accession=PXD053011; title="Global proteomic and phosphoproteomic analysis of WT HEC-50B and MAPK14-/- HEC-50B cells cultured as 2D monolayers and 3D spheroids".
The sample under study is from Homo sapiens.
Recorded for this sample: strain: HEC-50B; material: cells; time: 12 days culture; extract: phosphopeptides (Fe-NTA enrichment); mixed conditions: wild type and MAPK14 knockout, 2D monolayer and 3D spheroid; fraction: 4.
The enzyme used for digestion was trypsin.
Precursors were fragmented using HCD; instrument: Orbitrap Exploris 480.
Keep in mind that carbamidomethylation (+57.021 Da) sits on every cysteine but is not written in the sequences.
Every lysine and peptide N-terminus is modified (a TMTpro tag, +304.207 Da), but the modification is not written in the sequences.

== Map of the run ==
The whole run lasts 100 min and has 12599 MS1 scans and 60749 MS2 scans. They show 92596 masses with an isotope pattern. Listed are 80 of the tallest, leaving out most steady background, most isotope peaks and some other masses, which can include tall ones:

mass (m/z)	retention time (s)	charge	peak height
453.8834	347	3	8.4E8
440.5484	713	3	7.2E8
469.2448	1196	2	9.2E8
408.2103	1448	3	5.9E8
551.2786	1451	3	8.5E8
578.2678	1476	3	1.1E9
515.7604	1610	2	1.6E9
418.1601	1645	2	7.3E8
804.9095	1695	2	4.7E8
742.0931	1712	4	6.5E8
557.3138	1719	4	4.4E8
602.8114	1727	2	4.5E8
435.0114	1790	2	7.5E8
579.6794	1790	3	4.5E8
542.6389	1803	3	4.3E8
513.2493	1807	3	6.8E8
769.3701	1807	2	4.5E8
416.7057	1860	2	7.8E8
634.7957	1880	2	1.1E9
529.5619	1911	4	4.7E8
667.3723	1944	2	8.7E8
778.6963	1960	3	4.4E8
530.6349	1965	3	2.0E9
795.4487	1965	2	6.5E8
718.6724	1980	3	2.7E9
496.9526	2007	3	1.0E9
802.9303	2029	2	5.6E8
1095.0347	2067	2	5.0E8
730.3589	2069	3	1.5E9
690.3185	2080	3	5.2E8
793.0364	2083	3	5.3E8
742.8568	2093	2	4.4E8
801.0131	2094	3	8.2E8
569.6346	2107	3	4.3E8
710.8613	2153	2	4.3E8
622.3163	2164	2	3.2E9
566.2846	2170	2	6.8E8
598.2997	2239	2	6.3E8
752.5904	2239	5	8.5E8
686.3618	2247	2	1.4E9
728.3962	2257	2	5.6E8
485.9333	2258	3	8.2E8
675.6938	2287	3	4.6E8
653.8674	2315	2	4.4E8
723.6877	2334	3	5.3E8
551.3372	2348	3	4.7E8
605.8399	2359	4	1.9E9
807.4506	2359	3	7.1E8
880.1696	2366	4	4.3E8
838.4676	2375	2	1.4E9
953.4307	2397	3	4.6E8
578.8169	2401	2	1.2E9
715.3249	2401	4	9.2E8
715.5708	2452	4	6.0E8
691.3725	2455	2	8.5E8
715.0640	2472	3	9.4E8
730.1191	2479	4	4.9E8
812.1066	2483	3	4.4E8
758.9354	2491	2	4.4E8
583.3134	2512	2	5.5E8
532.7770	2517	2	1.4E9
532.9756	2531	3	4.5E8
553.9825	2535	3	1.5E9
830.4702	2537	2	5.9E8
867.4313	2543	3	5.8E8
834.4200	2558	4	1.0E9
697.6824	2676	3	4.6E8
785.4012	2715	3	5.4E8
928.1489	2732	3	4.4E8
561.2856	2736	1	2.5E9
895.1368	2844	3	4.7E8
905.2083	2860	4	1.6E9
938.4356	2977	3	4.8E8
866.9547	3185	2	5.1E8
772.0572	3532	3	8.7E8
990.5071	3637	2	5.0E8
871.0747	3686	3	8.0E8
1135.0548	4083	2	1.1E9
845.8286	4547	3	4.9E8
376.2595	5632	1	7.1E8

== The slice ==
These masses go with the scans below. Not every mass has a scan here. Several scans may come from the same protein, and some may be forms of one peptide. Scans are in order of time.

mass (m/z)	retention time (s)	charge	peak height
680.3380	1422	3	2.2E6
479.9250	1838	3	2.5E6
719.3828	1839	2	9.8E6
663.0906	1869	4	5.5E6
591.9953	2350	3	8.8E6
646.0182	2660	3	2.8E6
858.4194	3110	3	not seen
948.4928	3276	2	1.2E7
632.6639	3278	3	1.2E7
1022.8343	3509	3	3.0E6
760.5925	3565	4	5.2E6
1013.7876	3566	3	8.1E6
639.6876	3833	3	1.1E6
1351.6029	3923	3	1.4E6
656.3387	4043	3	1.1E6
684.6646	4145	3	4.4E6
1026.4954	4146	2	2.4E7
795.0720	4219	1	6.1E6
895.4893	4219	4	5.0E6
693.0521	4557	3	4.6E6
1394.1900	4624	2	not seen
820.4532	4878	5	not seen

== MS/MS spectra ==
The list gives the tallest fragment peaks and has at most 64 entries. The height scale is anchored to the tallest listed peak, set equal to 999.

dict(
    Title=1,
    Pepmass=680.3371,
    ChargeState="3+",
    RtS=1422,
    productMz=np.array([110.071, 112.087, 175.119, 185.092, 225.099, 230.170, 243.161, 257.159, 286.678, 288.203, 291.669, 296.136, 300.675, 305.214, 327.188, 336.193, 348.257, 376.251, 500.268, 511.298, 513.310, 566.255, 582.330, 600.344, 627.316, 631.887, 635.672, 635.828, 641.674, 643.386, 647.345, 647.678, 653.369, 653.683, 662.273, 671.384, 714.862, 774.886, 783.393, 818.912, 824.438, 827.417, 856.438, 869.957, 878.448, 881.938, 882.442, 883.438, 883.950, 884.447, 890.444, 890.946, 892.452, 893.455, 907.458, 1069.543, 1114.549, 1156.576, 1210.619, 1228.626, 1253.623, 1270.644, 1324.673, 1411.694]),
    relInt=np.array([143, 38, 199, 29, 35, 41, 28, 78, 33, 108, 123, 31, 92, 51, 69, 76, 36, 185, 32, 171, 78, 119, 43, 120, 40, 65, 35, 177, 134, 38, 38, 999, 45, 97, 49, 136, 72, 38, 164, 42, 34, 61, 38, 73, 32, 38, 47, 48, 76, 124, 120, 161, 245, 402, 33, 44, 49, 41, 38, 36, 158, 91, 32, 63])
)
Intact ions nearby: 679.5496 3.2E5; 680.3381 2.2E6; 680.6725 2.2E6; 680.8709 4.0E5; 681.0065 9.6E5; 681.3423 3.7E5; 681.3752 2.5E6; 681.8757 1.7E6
Annotated peaks: parent-H3PO4³⁺ 647.678, y(1) 175.119, b(1) 376.251, y(13)-H3PO4²⁺ 635.828, y(5)-H3PO4 511.298, y(16)-H3PO4²⁺ 783.393, imm. H 110.071, b(4) 671.384, b(3)-H2O²⁺ 291.669, b(3) 600.344, y(2) 288.203, b(3)²⁺ 300.675, y(13)-H3PO4 1270.644, b(2)²⁺ 257.159, b(2) 513.310, b(4)²⁺ 336.193, y(15)-H3PO4²⁺ 714.862, b(4)-H2O²⁺ 327.188, b(15)-H3PO4²⁺ 827.417, cleaved tag 305.214, b(4)-H2O 653.369, b(3)-H2O 582.330, imm. R-NH3 112.087, a(4) 643.386, a(1) 348.257, internal-HS 225.099, b(8)²⁺ 500.268, y(5)-H2O²⁺ 296.136, internal-PS 185.092
Top candidate: AHSAPSSGTSSRPGS(+79.97)IR, probability 0.85; or AHSAPSSGTSS(+79.97)RPGSIR, probability 0.05
Same sequence; the site is what is uncertain.

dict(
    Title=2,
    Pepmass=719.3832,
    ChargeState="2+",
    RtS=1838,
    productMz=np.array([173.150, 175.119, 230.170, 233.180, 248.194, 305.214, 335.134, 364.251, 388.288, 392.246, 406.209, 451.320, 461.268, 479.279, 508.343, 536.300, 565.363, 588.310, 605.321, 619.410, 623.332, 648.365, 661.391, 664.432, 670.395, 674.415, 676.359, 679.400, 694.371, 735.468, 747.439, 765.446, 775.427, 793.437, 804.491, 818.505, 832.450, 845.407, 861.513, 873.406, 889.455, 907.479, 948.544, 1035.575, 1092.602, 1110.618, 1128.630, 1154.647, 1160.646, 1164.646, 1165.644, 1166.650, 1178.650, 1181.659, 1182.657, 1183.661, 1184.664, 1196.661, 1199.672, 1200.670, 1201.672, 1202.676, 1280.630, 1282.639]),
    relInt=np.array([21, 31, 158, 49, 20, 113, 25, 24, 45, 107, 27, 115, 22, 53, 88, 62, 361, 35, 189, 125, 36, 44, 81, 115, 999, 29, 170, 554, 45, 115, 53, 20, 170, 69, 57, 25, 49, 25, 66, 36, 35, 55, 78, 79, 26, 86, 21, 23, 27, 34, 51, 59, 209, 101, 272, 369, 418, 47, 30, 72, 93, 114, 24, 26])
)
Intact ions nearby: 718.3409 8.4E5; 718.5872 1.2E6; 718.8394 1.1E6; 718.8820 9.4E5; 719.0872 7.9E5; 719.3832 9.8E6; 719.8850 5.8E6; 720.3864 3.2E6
Annotated peaks: parent-H3PO4²⁺ 670.395, y(3) 565.363, b(4)-H3PO4 605.321, b(6)-H3PO4 775.427, b(5)-H3PO4 676.359, y(1) 451.320, y(5) 735.468, y(4) 664.432, cleaved tag 305.214, b(1) 392.246, y(2) 508.343, y(8)-H3PO4 948.544, y(7)-H3PO4 861.513, b(3) 536.300, y(6)-H3PO4 804.491, b(2) 479.279, b(7)-H3PO4 832.450, b(6) 873.406, a(6) 845.407, a(1) 364.251, b(2)-H2O 461.268
Top candidate: SSGS(+79.97)AVGGK, probability 0.99

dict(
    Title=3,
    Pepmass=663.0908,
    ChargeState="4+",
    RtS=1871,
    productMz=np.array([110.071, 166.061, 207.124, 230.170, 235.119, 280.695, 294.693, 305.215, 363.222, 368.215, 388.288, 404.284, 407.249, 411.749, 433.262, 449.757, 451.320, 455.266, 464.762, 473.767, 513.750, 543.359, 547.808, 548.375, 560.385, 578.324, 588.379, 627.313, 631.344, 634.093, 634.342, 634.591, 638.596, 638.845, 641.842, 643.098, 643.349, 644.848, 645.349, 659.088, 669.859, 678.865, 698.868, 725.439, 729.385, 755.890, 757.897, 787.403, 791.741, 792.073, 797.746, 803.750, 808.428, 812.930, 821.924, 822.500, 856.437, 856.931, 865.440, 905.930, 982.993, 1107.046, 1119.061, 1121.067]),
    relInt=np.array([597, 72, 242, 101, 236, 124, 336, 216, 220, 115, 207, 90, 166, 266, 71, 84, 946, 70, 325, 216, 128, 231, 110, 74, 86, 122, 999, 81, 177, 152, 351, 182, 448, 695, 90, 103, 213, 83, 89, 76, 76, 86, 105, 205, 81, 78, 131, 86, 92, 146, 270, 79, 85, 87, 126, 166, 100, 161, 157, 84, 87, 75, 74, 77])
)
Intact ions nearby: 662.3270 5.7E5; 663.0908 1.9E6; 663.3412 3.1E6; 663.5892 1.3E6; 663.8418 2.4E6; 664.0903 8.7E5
Annotated peaks: y(2) 588.379, y(1) 451.320, parent-H3PO4⁴⁺ M+1 638.845, imm. H 110.071, parent-H3PO4⁴⁺ 638.596, y(2)²⁺ 294.693, b(6)-H3PO4²⁺ 464.762, y(4)²⁺ 411.749, internal-PH-CO 207.124, internal-PH 235.119, b(2)-NH3 543.359, y(3)²⁺ 363.222, cleaved tag 305.215, y(3) 725.439, b(5)-H3PO4²⁺ 407.249, y(4) 822.500, b(14)-H3PO4²⁺ 865.440, b(12)-H3PO4²⁺ 757.897, b(6)²⁺ 513.750, b(13)-H3PO4²⁺ 821.924, b(2)²⁺ 280.695, b(8)-H3PO4²⁺ 578.324, y(7)²⁺ 547.808, y(10)²⁺ 698.868, y(9)²⁺ 641.842, b(1) 404.284, b(2) 560.385, b(10)-H3PO4²⁺ 678.865, b(14)-NH3²⁺ 905.930, b(8)²⁺ 627.313, b(11)-H3PO4²⁺ 729.385, y(11)²⁺ 755.890, y(5)²⁺ 455.266
Top candidate: VRPSS(+79.97)DLNNSTGQSPHHK, probability 0.65; or VRPS(+79.97)SDLNNSTGQSPHHK, probability 0.30
Same sequence; the site is what is uncertain.

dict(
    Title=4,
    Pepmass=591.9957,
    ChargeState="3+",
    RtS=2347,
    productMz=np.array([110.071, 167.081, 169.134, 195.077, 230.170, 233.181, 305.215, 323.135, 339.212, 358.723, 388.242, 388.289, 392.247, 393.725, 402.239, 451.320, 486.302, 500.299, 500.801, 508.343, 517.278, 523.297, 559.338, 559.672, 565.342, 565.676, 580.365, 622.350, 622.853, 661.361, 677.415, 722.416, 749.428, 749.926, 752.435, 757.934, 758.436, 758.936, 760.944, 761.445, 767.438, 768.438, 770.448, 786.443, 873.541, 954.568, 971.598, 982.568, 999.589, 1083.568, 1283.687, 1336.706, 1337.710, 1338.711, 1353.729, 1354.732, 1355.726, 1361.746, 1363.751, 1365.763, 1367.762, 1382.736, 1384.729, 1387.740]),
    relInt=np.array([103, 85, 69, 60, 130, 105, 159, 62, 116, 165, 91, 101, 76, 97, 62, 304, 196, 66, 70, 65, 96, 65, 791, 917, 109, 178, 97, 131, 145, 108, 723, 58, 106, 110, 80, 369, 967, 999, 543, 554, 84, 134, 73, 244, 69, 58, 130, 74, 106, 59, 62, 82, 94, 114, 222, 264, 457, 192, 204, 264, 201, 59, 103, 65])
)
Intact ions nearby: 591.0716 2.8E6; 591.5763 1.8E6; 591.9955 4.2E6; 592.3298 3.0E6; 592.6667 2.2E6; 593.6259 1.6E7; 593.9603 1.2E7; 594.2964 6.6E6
Annotated peaks: parent-H3PO4³⁺ M+1 559.672, parent-H3PO4³⁺ 559.338, y(3) 677.415, y(1) 451.320, b(4)-H3PO4²⁺ 358.723, cleaved tag 305.215, y(3)²⁺ 339.212, b(7)-H3PO4 999.589, y(2) 580.365, b(1) 392.247, b(7)-H3PO4²⁺ M+1 500.801, y(5) 873.541, b(7)-H3PO4²⁺ 500.299, b(5)-H3PO4²⁺ 402.239, y(9) 1382.736
Top candidate: SVS(+79.97)RSPVPEK, probability 0.85; or SVSRS(+79.97)PVPEK, probability 0.10
Same sequence; the site is what is uncertain.

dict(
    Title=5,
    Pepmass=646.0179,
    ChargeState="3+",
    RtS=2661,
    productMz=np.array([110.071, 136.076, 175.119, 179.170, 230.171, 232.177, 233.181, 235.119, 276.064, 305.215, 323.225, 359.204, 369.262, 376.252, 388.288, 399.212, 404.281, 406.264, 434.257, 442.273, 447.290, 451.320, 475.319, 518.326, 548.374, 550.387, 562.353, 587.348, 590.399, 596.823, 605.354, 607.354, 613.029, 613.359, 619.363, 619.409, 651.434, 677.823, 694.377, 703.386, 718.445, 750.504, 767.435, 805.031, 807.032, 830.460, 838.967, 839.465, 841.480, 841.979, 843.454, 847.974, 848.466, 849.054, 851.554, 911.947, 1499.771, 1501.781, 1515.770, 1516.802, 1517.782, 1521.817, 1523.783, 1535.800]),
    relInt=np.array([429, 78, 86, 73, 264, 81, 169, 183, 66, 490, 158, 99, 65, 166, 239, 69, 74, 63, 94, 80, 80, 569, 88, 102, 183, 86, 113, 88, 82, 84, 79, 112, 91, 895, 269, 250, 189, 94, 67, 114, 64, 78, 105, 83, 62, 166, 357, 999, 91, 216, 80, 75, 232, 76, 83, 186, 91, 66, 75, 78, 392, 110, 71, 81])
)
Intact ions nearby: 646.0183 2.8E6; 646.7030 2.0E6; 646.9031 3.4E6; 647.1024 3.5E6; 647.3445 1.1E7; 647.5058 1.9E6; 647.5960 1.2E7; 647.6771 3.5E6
Annotated peaks: parent-H3PO4³⁺ 613.359, y(1) 451.320, cleaved tag 305.215, b(1) 376.252, b(3) 518.326, b(4)-H2O 587.348, b(2) 447.290, b(4) 605.354, b(11)-H3PO4²⁺ 694.377, b(5) 718.445
Top candidate: AAASLVSREES(+79.97)K, probability 0.85; or AAASLVS(+79.97)REESK, probability 0.15
Same sequence; the site is what is uncertain.

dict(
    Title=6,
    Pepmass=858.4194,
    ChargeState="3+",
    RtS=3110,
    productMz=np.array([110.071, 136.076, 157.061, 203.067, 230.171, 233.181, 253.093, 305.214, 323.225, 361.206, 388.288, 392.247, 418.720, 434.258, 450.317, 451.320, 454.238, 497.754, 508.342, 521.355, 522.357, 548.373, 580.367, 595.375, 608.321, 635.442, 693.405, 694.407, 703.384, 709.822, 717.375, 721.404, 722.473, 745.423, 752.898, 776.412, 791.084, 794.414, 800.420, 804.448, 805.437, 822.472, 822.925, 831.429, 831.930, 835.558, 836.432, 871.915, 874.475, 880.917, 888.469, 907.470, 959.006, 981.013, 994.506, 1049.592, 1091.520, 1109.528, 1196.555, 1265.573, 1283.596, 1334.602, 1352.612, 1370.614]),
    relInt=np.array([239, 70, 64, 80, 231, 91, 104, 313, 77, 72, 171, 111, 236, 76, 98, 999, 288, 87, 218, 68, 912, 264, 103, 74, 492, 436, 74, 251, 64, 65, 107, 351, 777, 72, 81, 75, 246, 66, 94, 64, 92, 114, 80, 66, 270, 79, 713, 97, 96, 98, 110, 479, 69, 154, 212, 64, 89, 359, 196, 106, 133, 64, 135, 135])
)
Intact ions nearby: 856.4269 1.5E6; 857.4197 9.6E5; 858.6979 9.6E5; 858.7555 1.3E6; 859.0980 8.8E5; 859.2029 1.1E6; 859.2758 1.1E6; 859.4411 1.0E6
Annotated peaks: y(1) 451.320, y(2) 522.357, y(4) 722.473, b(5) 836.432, b(3) 608.321, b(6) 907.470, y(3) 635.442, b(8) 1109.528, b(4) 721.404, cleaved tag 305.214, b(7) 994.506, b(9) 1196.555, b(11)-H2O 1352.612, b(11) 1370.614, b(10) 1283.596, b(1) 392.247, b(10)-H2O 1265.573, internal-SD 203.067, y(5) 835.558, a(4) 693.405
Top candidate: SSELDASDSSSSS(+79.97)NLSLAK, probability 0.55; or SSELDASDSSSS(+79.97)SNLSLAK, probability 0.25; or SSELDASDSSS(+79.97)SSNLSLAK, probability 0.15
Same sequence; the site is what is uncertain.

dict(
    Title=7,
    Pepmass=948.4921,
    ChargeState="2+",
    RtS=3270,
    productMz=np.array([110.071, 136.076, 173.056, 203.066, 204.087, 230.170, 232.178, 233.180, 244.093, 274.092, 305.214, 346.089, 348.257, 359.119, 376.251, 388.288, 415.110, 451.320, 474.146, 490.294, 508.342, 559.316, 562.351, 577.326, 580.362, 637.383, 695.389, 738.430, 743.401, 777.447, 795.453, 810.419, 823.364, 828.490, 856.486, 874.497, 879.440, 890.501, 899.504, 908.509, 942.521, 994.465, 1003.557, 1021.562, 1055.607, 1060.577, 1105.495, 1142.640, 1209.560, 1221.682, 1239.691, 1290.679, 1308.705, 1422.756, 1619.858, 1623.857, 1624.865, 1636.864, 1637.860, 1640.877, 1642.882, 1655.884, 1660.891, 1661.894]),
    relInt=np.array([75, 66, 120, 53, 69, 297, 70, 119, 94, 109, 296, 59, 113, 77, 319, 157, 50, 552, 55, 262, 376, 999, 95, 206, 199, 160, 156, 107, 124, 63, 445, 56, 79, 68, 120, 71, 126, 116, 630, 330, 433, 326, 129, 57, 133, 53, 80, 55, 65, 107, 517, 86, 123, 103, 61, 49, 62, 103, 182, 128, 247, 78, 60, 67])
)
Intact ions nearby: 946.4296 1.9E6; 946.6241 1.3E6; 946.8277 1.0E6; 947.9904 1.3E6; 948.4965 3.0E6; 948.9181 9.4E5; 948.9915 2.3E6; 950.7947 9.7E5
Annotated peaks: b(3)-H3PO4 559.316, parent-H3PO4²⁺ 899.504, y(1) 451.320, y(9) 1239.691, y(5) 795.453, y(6) 942.521, y(2) 508.342, b(1) 376.251, cleaved tag 305.214, b(2) 490.294, y(3) 637.383, y(7) 1055.607, b(7)-H3PO4 1003.557, b(5)-H3PO4 743.401, y(10)-H3PO4 1308.705, b(6)-H3PO4 856.486, a(1) 348.257, y(4) 738.430, y(9)-H2O 1221.682, y(11)-H3PO4 1422.756, b(5)-H2O 823.364, y(5)-H2O 777.447, y(8) 1142.640, b(8)-H3PO4 1060.577
Top candidate: ANS(+79.97)PSLFGTEGK, probability 0.99

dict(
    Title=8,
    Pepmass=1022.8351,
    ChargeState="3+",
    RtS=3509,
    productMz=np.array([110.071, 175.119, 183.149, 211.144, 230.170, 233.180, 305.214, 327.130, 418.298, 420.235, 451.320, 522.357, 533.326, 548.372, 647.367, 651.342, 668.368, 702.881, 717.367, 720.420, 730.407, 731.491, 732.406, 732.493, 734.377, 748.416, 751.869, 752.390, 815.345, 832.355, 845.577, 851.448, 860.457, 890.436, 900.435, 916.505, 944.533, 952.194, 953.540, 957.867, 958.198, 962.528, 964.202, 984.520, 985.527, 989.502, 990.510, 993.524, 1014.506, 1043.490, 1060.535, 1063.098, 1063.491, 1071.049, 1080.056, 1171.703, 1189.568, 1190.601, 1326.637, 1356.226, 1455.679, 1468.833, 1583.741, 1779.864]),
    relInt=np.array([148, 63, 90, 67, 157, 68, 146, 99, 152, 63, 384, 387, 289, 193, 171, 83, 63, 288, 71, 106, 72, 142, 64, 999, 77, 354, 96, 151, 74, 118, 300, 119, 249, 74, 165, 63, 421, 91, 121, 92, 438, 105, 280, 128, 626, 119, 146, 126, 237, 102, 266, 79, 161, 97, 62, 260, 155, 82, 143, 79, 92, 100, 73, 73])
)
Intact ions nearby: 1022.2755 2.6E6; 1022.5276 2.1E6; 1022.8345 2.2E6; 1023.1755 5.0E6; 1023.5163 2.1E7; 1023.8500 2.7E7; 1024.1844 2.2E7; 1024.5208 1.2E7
Annotated peaks: y(12) 1060.535, y(10) 860.457, y(13) 1189.568, b(4)-H3PO4 752.390, imm. H 110.071, cleaved tag 305.214, b(15)-H3PO4²⁺ 990.510, y(14) 1326.637, y(11) 989.502, b(4)-H2O 832.355, b(6)-H3PO4 962.528, y(15) 1455.679, b(3)-H3PO4 651.342, y(18)²⁺ 890.436, y(18) 1779.864, y(16) 1583.741, y(8) 732.406, y(1) 175.119
Top candidate: S(+79.97)YNTPLLNPVQEHEAEGAAAGGTSIR, probability 0.85; or SYNT(+79.97)PLLNPVQEHEAEGAAAGGTSIR, probability 0.10
Same sequence; the site is what is uncertain.

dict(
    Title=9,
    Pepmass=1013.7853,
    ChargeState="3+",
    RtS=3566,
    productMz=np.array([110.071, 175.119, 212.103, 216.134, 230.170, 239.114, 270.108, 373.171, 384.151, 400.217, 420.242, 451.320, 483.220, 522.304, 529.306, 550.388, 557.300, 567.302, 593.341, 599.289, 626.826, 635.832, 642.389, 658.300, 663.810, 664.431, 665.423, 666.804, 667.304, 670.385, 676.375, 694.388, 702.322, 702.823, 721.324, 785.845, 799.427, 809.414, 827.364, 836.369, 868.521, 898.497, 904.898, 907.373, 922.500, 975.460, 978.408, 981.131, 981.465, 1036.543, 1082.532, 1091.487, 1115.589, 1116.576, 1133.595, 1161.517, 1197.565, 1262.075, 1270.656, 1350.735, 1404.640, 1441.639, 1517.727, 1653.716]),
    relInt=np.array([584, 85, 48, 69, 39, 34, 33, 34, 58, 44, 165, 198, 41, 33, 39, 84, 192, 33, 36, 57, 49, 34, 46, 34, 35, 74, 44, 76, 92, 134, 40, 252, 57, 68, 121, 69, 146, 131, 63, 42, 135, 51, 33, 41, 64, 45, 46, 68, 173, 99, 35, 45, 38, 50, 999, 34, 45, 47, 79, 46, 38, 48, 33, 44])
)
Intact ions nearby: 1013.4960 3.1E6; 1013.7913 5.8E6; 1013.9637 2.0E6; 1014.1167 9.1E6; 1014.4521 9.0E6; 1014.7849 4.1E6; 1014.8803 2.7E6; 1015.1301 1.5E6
Annotated peaks: y(10) 1133.595, imm. H 110.071, y(6) 694.388, b(2) 557.300, parent-H3PO4³⁺ M+1 981.465, b(1) 420.242, b(4) 799.427, b(3) 670.385, y(7) 809.414, b(10)-H3PO4²⁺ 721.324, y(9) 1036.543, y(1) 175.119, y(11) 1270.656, b(11)-H3PO4²⁺ 785.845, parent-H3PO4³⁺ 981.131, y(8) 922.500, b(8)-H3PO4²⁺ 599.289, b(5) 898.497, y(10)-NH3 1116.576, y(11)-H2O²⁺ 626.826, b(10)-H3PO4 1441.639, internal-PN 212.103, a(3) 642.389, b(8)-H3PO4 1197.565, b(4)²⁺ 400.217, b(12)-H3PO4²⁺ 836.369, y(6)-H2O 676.375, a(2) 529.306, y(10)-H2O 1115.589, y(5) 593.341, b(9)-H3PO4²⁺ 663.810, internal-TH 239.114, y(11)²⁺ 635.832, b(13)-H3PO4²⁺ 904.898, y(10)²⁺ 567.302, y(4) 522.304
Top candidate: DHIEVS(+79.97)DDEDETHPNIDTASLFR, probability 0.99

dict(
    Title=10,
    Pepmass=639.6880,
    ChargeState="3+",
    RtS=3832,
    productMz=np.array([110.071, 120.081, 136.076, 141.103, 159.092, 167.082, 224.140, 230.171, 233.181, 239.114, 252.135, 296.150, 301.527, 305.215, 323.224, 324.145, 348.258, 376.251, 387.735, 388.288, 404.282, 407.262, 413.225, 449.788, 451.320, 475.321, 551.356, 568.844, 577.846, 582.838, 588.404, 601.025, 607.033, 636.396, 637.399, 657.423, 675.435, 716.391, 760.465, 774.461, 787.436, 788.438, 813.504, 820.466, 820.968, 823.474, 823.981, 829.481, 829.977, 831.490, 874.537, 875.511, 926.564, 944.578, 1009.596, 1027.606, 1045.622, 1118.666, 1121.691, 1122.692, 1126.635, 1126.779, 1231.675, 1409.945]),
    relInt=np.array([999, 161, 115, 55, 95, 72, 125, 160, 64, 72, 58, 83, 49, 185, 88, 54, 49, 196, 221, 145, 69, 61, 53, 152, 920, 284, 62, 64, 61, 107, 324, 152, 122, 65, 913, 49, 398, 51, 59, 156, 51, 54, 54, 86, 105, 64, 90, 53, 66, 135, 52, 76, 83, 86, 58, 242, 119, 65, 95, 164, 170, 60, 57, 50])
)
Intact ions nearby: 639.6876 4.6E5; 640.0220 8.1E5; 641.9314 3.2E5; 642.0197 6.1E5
Annotated peaks: imm. H 110.071, y(1) 451.320, y(2) 637.399, b(4) 675.435, b(3) 588.404, b(2) 475.321, y(3)²⁺ 387.735, b(1) 376.251, cleaved tag 305.215, y(3) 774.461, b(6)-H3PO4 831.490, parent-H3PO4³⁺ 607.033, b(8)-H3PO4 1045.622, imm. W 159.092, b(7)-H3PO4 944.578, internal-HW-CO 296.150, y(4) 875.511, internal-TH 239.114, y(8)-H3PO4 1231.675, internal-HW 324.145, a(1) 348.258, b(4)-H2O 657.423
Top candidate: AVLSSS(+79.97)LTHWK, probability 0.75; or AVLSS(+79.97)SLTHWK, probability 0.20
Same sequence; the site is what is uncertain.

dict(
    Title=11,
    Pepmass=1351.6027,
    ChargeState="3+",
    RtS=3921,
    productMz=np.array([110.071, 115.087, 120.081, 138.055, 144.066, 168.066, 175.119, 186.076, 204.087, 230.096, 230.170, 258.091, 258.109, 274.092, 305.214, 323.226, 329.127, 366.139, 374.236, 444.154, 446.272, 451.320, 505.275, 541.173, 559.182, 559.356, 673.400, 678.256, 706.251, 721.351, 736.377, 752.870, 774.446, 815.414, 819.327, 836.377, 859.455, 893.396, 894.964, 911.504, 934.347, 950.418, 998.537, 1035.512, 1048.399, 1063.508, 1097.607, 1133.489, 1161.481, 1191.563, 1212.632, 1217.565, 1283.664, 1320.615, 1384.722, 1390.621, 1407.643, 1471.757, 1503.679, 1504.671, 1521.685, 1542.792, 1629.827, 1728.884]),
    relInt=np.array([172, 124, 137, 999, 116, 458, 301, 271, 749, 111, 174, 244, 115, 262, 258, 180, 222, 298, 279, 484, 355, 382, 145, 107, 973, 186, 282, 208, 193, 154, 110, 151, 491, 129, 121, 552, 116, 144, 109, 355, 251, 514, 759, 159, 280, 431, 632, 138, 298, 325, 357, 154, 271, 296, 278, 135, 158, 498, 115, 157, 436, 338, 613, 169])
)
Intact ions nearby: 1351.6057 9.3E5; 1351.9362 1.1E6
Annotated peaks: internal-PCADD 559.182, y(9) 998.537, y(10) 1097.607, y(16) 1629.827, b(5)-H3PO4 836.377, b(7)-H3PO4 950.418, y(14) 1471.757, y(7) 774.446, internal-PCAD 444.154, b(12)-H3PO4 1521.685, b(8)-H3PO4 1063.508, y(11) 1212.632, y(8) 911.504, y(4) 446.272, y(15) 1542.792, b(9)-H3PO4 1191.563, y(1) 175.119, b(8) 1161.481, b(10)-H3PO4 1320.615, y(6) 673.400, b(7) 1048.399, y(13) 1384.722, y(12) 1283.664, cleaved tag 305.214, b(5) 934.347, internal-PC 258.091, internal-PCA 329.127, internal-PCADDF 706.251, y(5) 559.356, imm. H 110.071, y(17) 1728.884, b(11)-H3PO4 1407.643, b(4)-H3PO4 721.351, y(23)²⁺ 1217.565, b(2)-H3PO4 505.275, b(6)-H3PO4 893.396, a(8) 1133.489, imm. F 120.081, y(16)²⁺ 815.414, b(4) 819.327, internal-QE 258.109, internal-PC-CO 230.096, y(14)²⁺ 736.377
Top candidate: S(+79.97)MSEDGGLQESNPCADDFVSASTADVSHTNLGTIR, probability 0.90; or SMS(+79.97)EDGGLQESNPCADDFVSASTADVSHTNLGTIR, probability 0.05
Same sequence; the site is what is uncertain.

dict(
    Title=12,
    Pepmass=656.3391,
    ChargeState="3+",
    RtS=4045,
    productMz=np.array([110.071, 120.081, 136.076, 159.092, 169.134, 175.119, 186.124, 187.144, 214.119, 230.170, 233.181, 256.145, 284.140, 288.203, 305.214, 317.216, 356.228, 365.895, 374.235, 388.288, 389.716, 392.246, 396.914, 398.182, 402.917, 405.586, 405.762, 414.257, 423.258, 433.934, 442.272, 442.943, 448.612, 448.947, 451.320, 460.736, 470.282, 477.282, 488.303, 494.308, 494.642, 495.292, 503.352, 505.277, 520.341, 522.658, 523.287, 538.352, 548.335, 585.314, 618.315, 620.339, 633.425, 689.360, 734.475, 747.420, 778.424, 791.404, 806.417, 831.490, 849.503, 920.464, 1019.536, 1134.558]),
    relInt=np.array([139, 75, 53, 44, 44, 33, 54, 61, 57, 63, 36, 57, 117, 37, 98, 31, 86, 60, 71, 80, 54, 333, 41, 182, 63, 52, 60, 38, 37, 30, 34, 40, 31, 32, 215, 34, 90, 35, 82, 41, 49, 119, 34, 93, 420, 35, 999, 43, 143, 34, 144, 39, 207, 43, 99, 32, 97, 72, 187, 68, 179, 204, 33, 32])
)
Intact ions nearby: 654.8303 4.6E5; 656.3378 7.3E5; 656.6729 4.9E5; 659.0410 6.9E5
Annotated peaks: b(2) 523.287, y(2)-H3PO4 520.341, b(1) 392.246, y(1) 451.320, y(3)-H3PO4 633.425, b(5) 920.464, b(4) 806.417, internal-PWN 398.182, y(5)-H3PO4 849.503, y(2) 618.315, a(2) 495.292, internal-PW 284.140, y(4)-H3PO4 734.475, cleaved tag 305.214, a(4) 778.424, b(2)-H2O 505.277, internal-PW-CO 256.145, internal-NV 214.119, internal-NV-CO 186.124, imm. W 159.092, b(3) 620.339, b(6) 1019.536, b(7) 1134.558, y(3)-H3PO4²⁺ 317.216
Top candidate: SMPWNVDTLS(+79.97)K selected as M+1, probability 0.99

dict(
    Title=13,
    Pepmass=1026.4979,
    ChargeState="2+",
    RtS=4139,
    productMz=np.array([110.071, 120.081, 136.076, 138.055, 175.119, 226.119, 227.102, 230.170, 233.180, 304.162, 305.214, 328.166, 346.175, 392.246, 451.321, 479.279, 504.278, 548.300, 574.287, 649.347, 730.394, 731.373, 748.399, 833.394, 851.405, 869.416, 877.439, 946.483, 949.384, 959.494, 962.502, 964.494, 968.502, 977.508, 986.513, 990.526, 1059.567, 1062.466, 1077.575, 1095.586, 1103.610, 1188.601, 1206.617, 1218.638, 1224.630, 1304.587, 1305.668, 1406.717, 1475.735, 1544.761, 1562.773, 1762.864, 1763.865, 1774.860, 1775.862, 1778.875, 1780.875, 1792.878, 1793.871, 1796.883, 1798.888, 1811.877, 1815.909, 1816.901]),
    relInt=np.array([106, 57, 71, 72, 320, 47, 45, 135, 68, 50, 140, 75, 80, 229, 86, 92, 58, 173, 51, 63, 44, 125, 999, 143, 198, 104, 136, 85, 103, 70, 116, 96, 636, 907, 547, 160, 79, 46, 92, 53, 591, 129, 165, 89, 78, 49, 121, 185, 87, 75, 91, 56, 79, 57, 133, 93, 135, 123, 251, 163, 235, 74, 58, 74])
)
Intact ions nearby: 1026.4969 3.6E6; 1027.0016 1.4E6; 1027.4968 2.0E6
Annotated peaks: y(6) 748.399, parent-H3PO4²⁺ 977.508, y(9) 1103.610, y(1) 175.119, b(1) 392.246, b(6)-H3PO4 851.405, y(12) 1406.717, b(3)-H3PO4 548.300, b(9)-H3PO4 1206.617, y(8) 990.526, cleaved tag 305.214, y(7) 877.439, y(6)-NH3 731.373, y(11) 1305.668, b(6) 949.384, b(7)-H3PO4 964.494, b(8)-H3PO4 1077.575, b(2) 479.279, y(14)-H3PO4 1562.773, y(10) 1218.638, y(13)-H3PO4 1475.735, internal-PFT 346.175, internal-PFT-H2O 328.166, b(4)-H3PO4 649.347, y(4) 504.278, imm. F 120.081, internal-PFTVE 574.287, y(2) 304.162, b(9) 1304.587, b(7) 1062.466, internal-EP 227.102, y(6)-H2O 730.394
Top candidate: SSS(+79.97)TSDILEPFTVER, probability 0.95

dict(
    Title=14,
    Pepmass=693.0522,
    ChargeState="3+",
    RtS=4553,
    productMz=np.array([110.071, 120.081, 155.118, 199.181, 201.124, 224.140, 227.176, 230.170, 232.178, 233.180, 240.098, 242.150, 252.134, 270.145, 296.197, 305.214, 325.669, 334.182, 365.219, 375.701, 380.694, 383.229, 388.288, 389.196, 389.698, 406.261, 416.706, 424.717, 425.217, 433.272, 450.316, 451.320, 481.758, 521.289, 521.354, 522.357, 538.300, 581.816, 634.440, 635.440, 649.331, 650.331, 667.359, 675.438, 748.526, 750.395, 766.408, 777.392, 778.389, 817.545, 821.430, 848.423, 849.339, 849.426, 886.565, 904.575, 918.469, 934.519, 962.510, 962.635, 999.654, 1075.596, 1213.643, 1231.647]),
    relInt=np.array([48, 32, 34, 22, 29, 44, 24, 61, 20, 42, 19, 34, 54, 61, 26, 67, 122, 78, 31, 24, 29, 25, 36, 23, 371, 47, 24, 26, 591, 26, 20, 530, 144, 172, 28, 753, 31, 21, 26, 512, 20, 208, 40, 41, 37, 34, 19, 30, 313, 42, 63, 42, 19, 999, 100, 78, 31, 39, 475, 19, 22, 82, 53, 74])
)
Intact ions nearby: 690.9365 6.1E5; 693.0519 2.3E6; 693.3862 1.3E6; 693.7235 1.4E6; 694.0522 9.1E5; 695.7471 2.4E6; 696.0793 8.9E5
Annotated peaks: b(5) 849.426, y(2) 522.357, y(1) 451.320, y(3) 635.440, b(6) 962.510, b(4) 778.389, b(3) 650.331, b(2) 521.289, b(7) 1075.596, y(6)-H3PO4 904.575, b(9)-H3PO4 1231.647, cleaved tag 305.214, a(5) 821.430, b(1) 406.261, y(5)-H3PO4 817.545, a(6) 934.519, y(4) 748.526, a(4) 750.395, internal-LS 201.124, internal-LL 227.176, internal-LL-CO 199.181
Top candidate: TDEQALLSS(+79.97)ILAK, probability 0.90; or TDEQALLS(+79.97)SILAK, probability 0.10
Same sequence; the site is what is uncertain.

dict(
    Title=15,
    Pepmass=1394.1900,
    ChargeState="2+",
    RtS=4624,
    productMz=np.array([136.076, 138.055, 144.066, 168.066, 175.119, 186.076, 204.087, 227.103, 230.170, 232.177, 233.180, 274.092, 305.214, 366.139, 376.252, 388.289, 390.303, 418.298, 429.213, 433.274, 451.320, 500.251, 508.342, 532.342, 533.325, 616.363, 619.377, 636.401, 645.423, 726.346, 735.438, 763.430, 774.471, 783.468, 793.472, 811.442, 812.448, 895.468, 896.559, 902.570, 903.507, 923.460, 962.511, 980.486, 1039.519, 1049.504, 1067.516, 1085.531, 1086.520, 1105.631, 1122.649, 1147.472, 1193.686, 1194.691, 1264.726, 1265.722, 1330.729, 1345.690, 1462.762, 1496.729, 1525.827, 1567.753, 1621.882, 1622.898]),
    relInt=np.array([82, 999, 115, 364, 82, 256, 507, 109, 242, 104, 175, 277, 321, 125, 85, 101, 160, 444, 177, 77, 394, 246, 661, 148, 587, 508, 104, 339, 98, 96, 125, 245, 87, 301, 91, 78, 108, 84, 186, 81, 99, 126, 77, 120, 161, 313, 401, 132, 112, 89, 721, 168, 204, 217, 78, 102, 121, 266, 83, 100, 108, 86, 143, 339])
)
Annotated peaks: y(7) 1122.649, y(2) 508.342, b(2) 533.325, b(3)-H3PO4 616.363, b(1) 418.298, b(7)-H3PO4 1067.516, y(1) 451.320, y(3) 636.401, y(12) M+1 1622.898, cleaved tag 305.214, y(4) 783.468, internal-PPYAA 500.251, b(4)-H3PO4 763.430, y(8) M+1 1194.691, y(8) 1193.686, y(5) 896.559, internal-PPYA 429.213, b(7)-H2O 1147.472, a(1) 390.303, y(12) 1621.882, b(5)-H3PO4 923.460, b(6)-H3PO4 980.486, internal-PE 227.103, y(3)-NH3 619.377, y(9) M+1 1265.722, y(7)-NH3 1105.631, imm. Y 136.076, y(12)²⁺ 811.442, y(9) 1264.726
Top candidate: LDT(+79.97)FCGSPPYAAPELFQGK selected as M+1, probability 0.99

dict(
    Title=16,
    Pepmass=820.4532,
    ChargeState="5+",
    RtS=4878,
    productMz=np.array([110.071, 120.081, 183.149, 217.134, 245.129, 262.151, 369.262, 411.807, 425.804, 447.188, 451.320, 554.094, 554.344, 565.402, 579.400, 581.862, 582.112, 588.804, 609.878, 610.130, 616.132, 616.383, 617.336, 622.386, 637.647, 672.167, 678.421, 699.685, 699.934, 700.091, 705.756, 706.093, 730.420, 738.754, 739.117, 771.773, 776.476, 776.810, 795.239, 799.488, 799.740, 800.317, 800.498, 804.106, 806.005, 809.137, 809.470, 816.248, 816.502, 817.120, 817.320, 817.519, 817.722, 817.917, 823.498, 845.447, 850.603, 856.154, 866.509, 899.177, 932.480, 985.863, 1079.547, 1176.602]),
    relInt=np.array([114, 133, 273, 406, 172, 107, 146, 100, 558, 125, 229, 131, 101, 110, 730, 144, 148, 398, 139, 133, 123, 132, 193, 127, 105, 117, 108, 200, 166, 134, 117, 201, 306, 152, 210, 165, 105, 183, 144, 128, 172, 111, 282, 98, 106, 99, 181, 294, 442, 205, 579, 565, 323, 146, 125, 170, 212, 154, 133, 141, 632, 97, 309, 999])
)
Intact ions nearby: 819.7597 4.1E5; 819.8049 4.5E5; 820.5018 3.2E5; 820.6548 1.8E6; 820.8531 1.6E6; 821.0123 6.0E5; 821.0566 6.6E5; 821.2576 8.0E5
Annotated peaks: y(10) 1176.602, b(5)²⁺ 579.400, y(8) 932.480, b(2)²⁺ 425.804, y(10)²⁺ 588.804, y(9) 1079.547, y(6) 730.420, b(2) 850.603, y(5) 617.336, b(16)³⁺ M+1 809.470, y(7) 845.447, b(1)²⁺ 369.262, imm. F 120.081, internal-PFSD 447.188, imm. H 110.071, y(2) 262.151, b(16)³⁺ 809.137
Top candidate: KLPPLPS(+79.97)LTSQPHQVLASEPIPFSDLQQVSR, probability 0.40; or KLPPLPSLTS(+79.97)QPHQVLASEPIPFSDLQQVSR, probability 0.20; or KLPPLPSLT(+79.97)SQPHQVLASEPIPFSDLQQVSR, probability 0.15; or KLPPLPSLTSQPHQVLAS(+79.97)EPIPFSDLQQVSR, probability 0.15
Same sequence; the site is what is uncertain.

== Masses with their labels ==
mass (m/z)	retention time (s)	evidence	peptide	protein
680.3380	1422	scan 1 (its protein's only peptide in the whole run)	AHSAPSSGTSSRPGS(+79.97)IR (site uncertain)	KIFC3 (rests on one peptide)
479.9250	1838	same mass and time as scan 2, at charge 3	SSGS(+79.97)AVGGK	MARK3
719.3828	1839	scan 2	SSGS(+79.97)AVGGK	MARK3
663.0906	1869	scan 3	VRPSS(+79.97)DLNNSTGQSPHHK (site uncertain)	MARK3
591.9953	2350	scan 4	SVS(+79.97)RSPVPEK (site uncertain)	SRSF5
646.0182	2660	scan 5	AAASLVSREES(+79.97)K (site uncertain)	RALGAPA1
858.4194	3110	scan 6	SSELDASDSSSSS(+79.97)NLSLAK (site uncertain)	MARK3
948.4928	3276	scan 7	ANS(+79.97)PSLFGTEGK	SH3KBP1
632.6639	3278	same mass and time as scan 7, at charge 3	ANS(+79.97)PSLFGTEGK	SH3KBP1
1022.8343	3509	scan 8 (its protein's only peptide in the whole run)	S(+79.97)YNTPLLNPVQEHEAEGAAAGGTSIR (site uncertain)	PRR5 (rests on one peptide)
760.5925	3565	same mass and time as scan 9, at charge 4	DHIEVS(+79.97)DDEDETHPNIDTASLFR	CDC37
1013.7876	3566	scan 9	DHIEVS(+79.97)DDEDETHPNIDTASLFR	CDC37
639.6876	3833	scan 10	AVLSSS(+79.97)LTHWK (site uncertain)	LAMTOR1
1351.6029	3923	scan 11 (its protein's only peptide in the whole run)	S(+79.97)MSEDGGLQESNPCADDFVSASTADVSHTNLGTIR (site uncertain)	AVL9 (rests on one peptide)
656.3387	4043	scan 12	SMPWNVDTLS(+79.97)K selected as M+1	CDC37
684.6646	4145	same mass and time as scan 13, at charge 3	SSS(+79.97)TSDILEPFTVER	RALGAPA1
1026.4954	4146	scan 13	SSS(+79.97)TSDILEPFTVER	RALGAPA1
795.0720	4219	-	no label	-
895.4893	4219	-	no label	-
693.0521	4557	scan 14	TDEQALLSS(+79.97)ILAK (site uncertain)	LAMTOR1
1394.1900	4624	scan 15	LDT(+79.97)FCGSPPYAAPELFQGK selected as M+1	MARK3 (or a close relative)
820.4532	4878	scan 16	KLPPLPS(+79.97)LTSQPHQVLASEPIPFSDLQQVSR (site uncertain)	LAMTOR1

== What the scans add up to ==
- Scans 2, 3, 6 and 15: 4 peptides of MAP/microtubule affinity-regulating kinase 3 (MARK3, P27448). These scans cover residues 209-227, 368-404 and 455-463 of its 753 residues. 1 of the peptides could also come from a close relative.
- Scans 5 and 13: 2 peptides of Ral GTPase-activating protein subunit alpha-1 (RALGAPA1, Q6GYQ0). These scans cover residues 339-350 and 795-809 of its 2036 residues.
- Scans 9 and 12: 2 peptides of Hsp90 co-chaperone Cdc37 (CDC37, Q16543). These scans cover residues 8-30 and 111-121 of its 378 residues.
- Scans 10, 14 and 16: 3 peptides of Ragulator complex protein LAMTOR1 (LAMTOR1, Q6IAA8). These scans cover residues 48-60 and 93-134 of its 161 residues.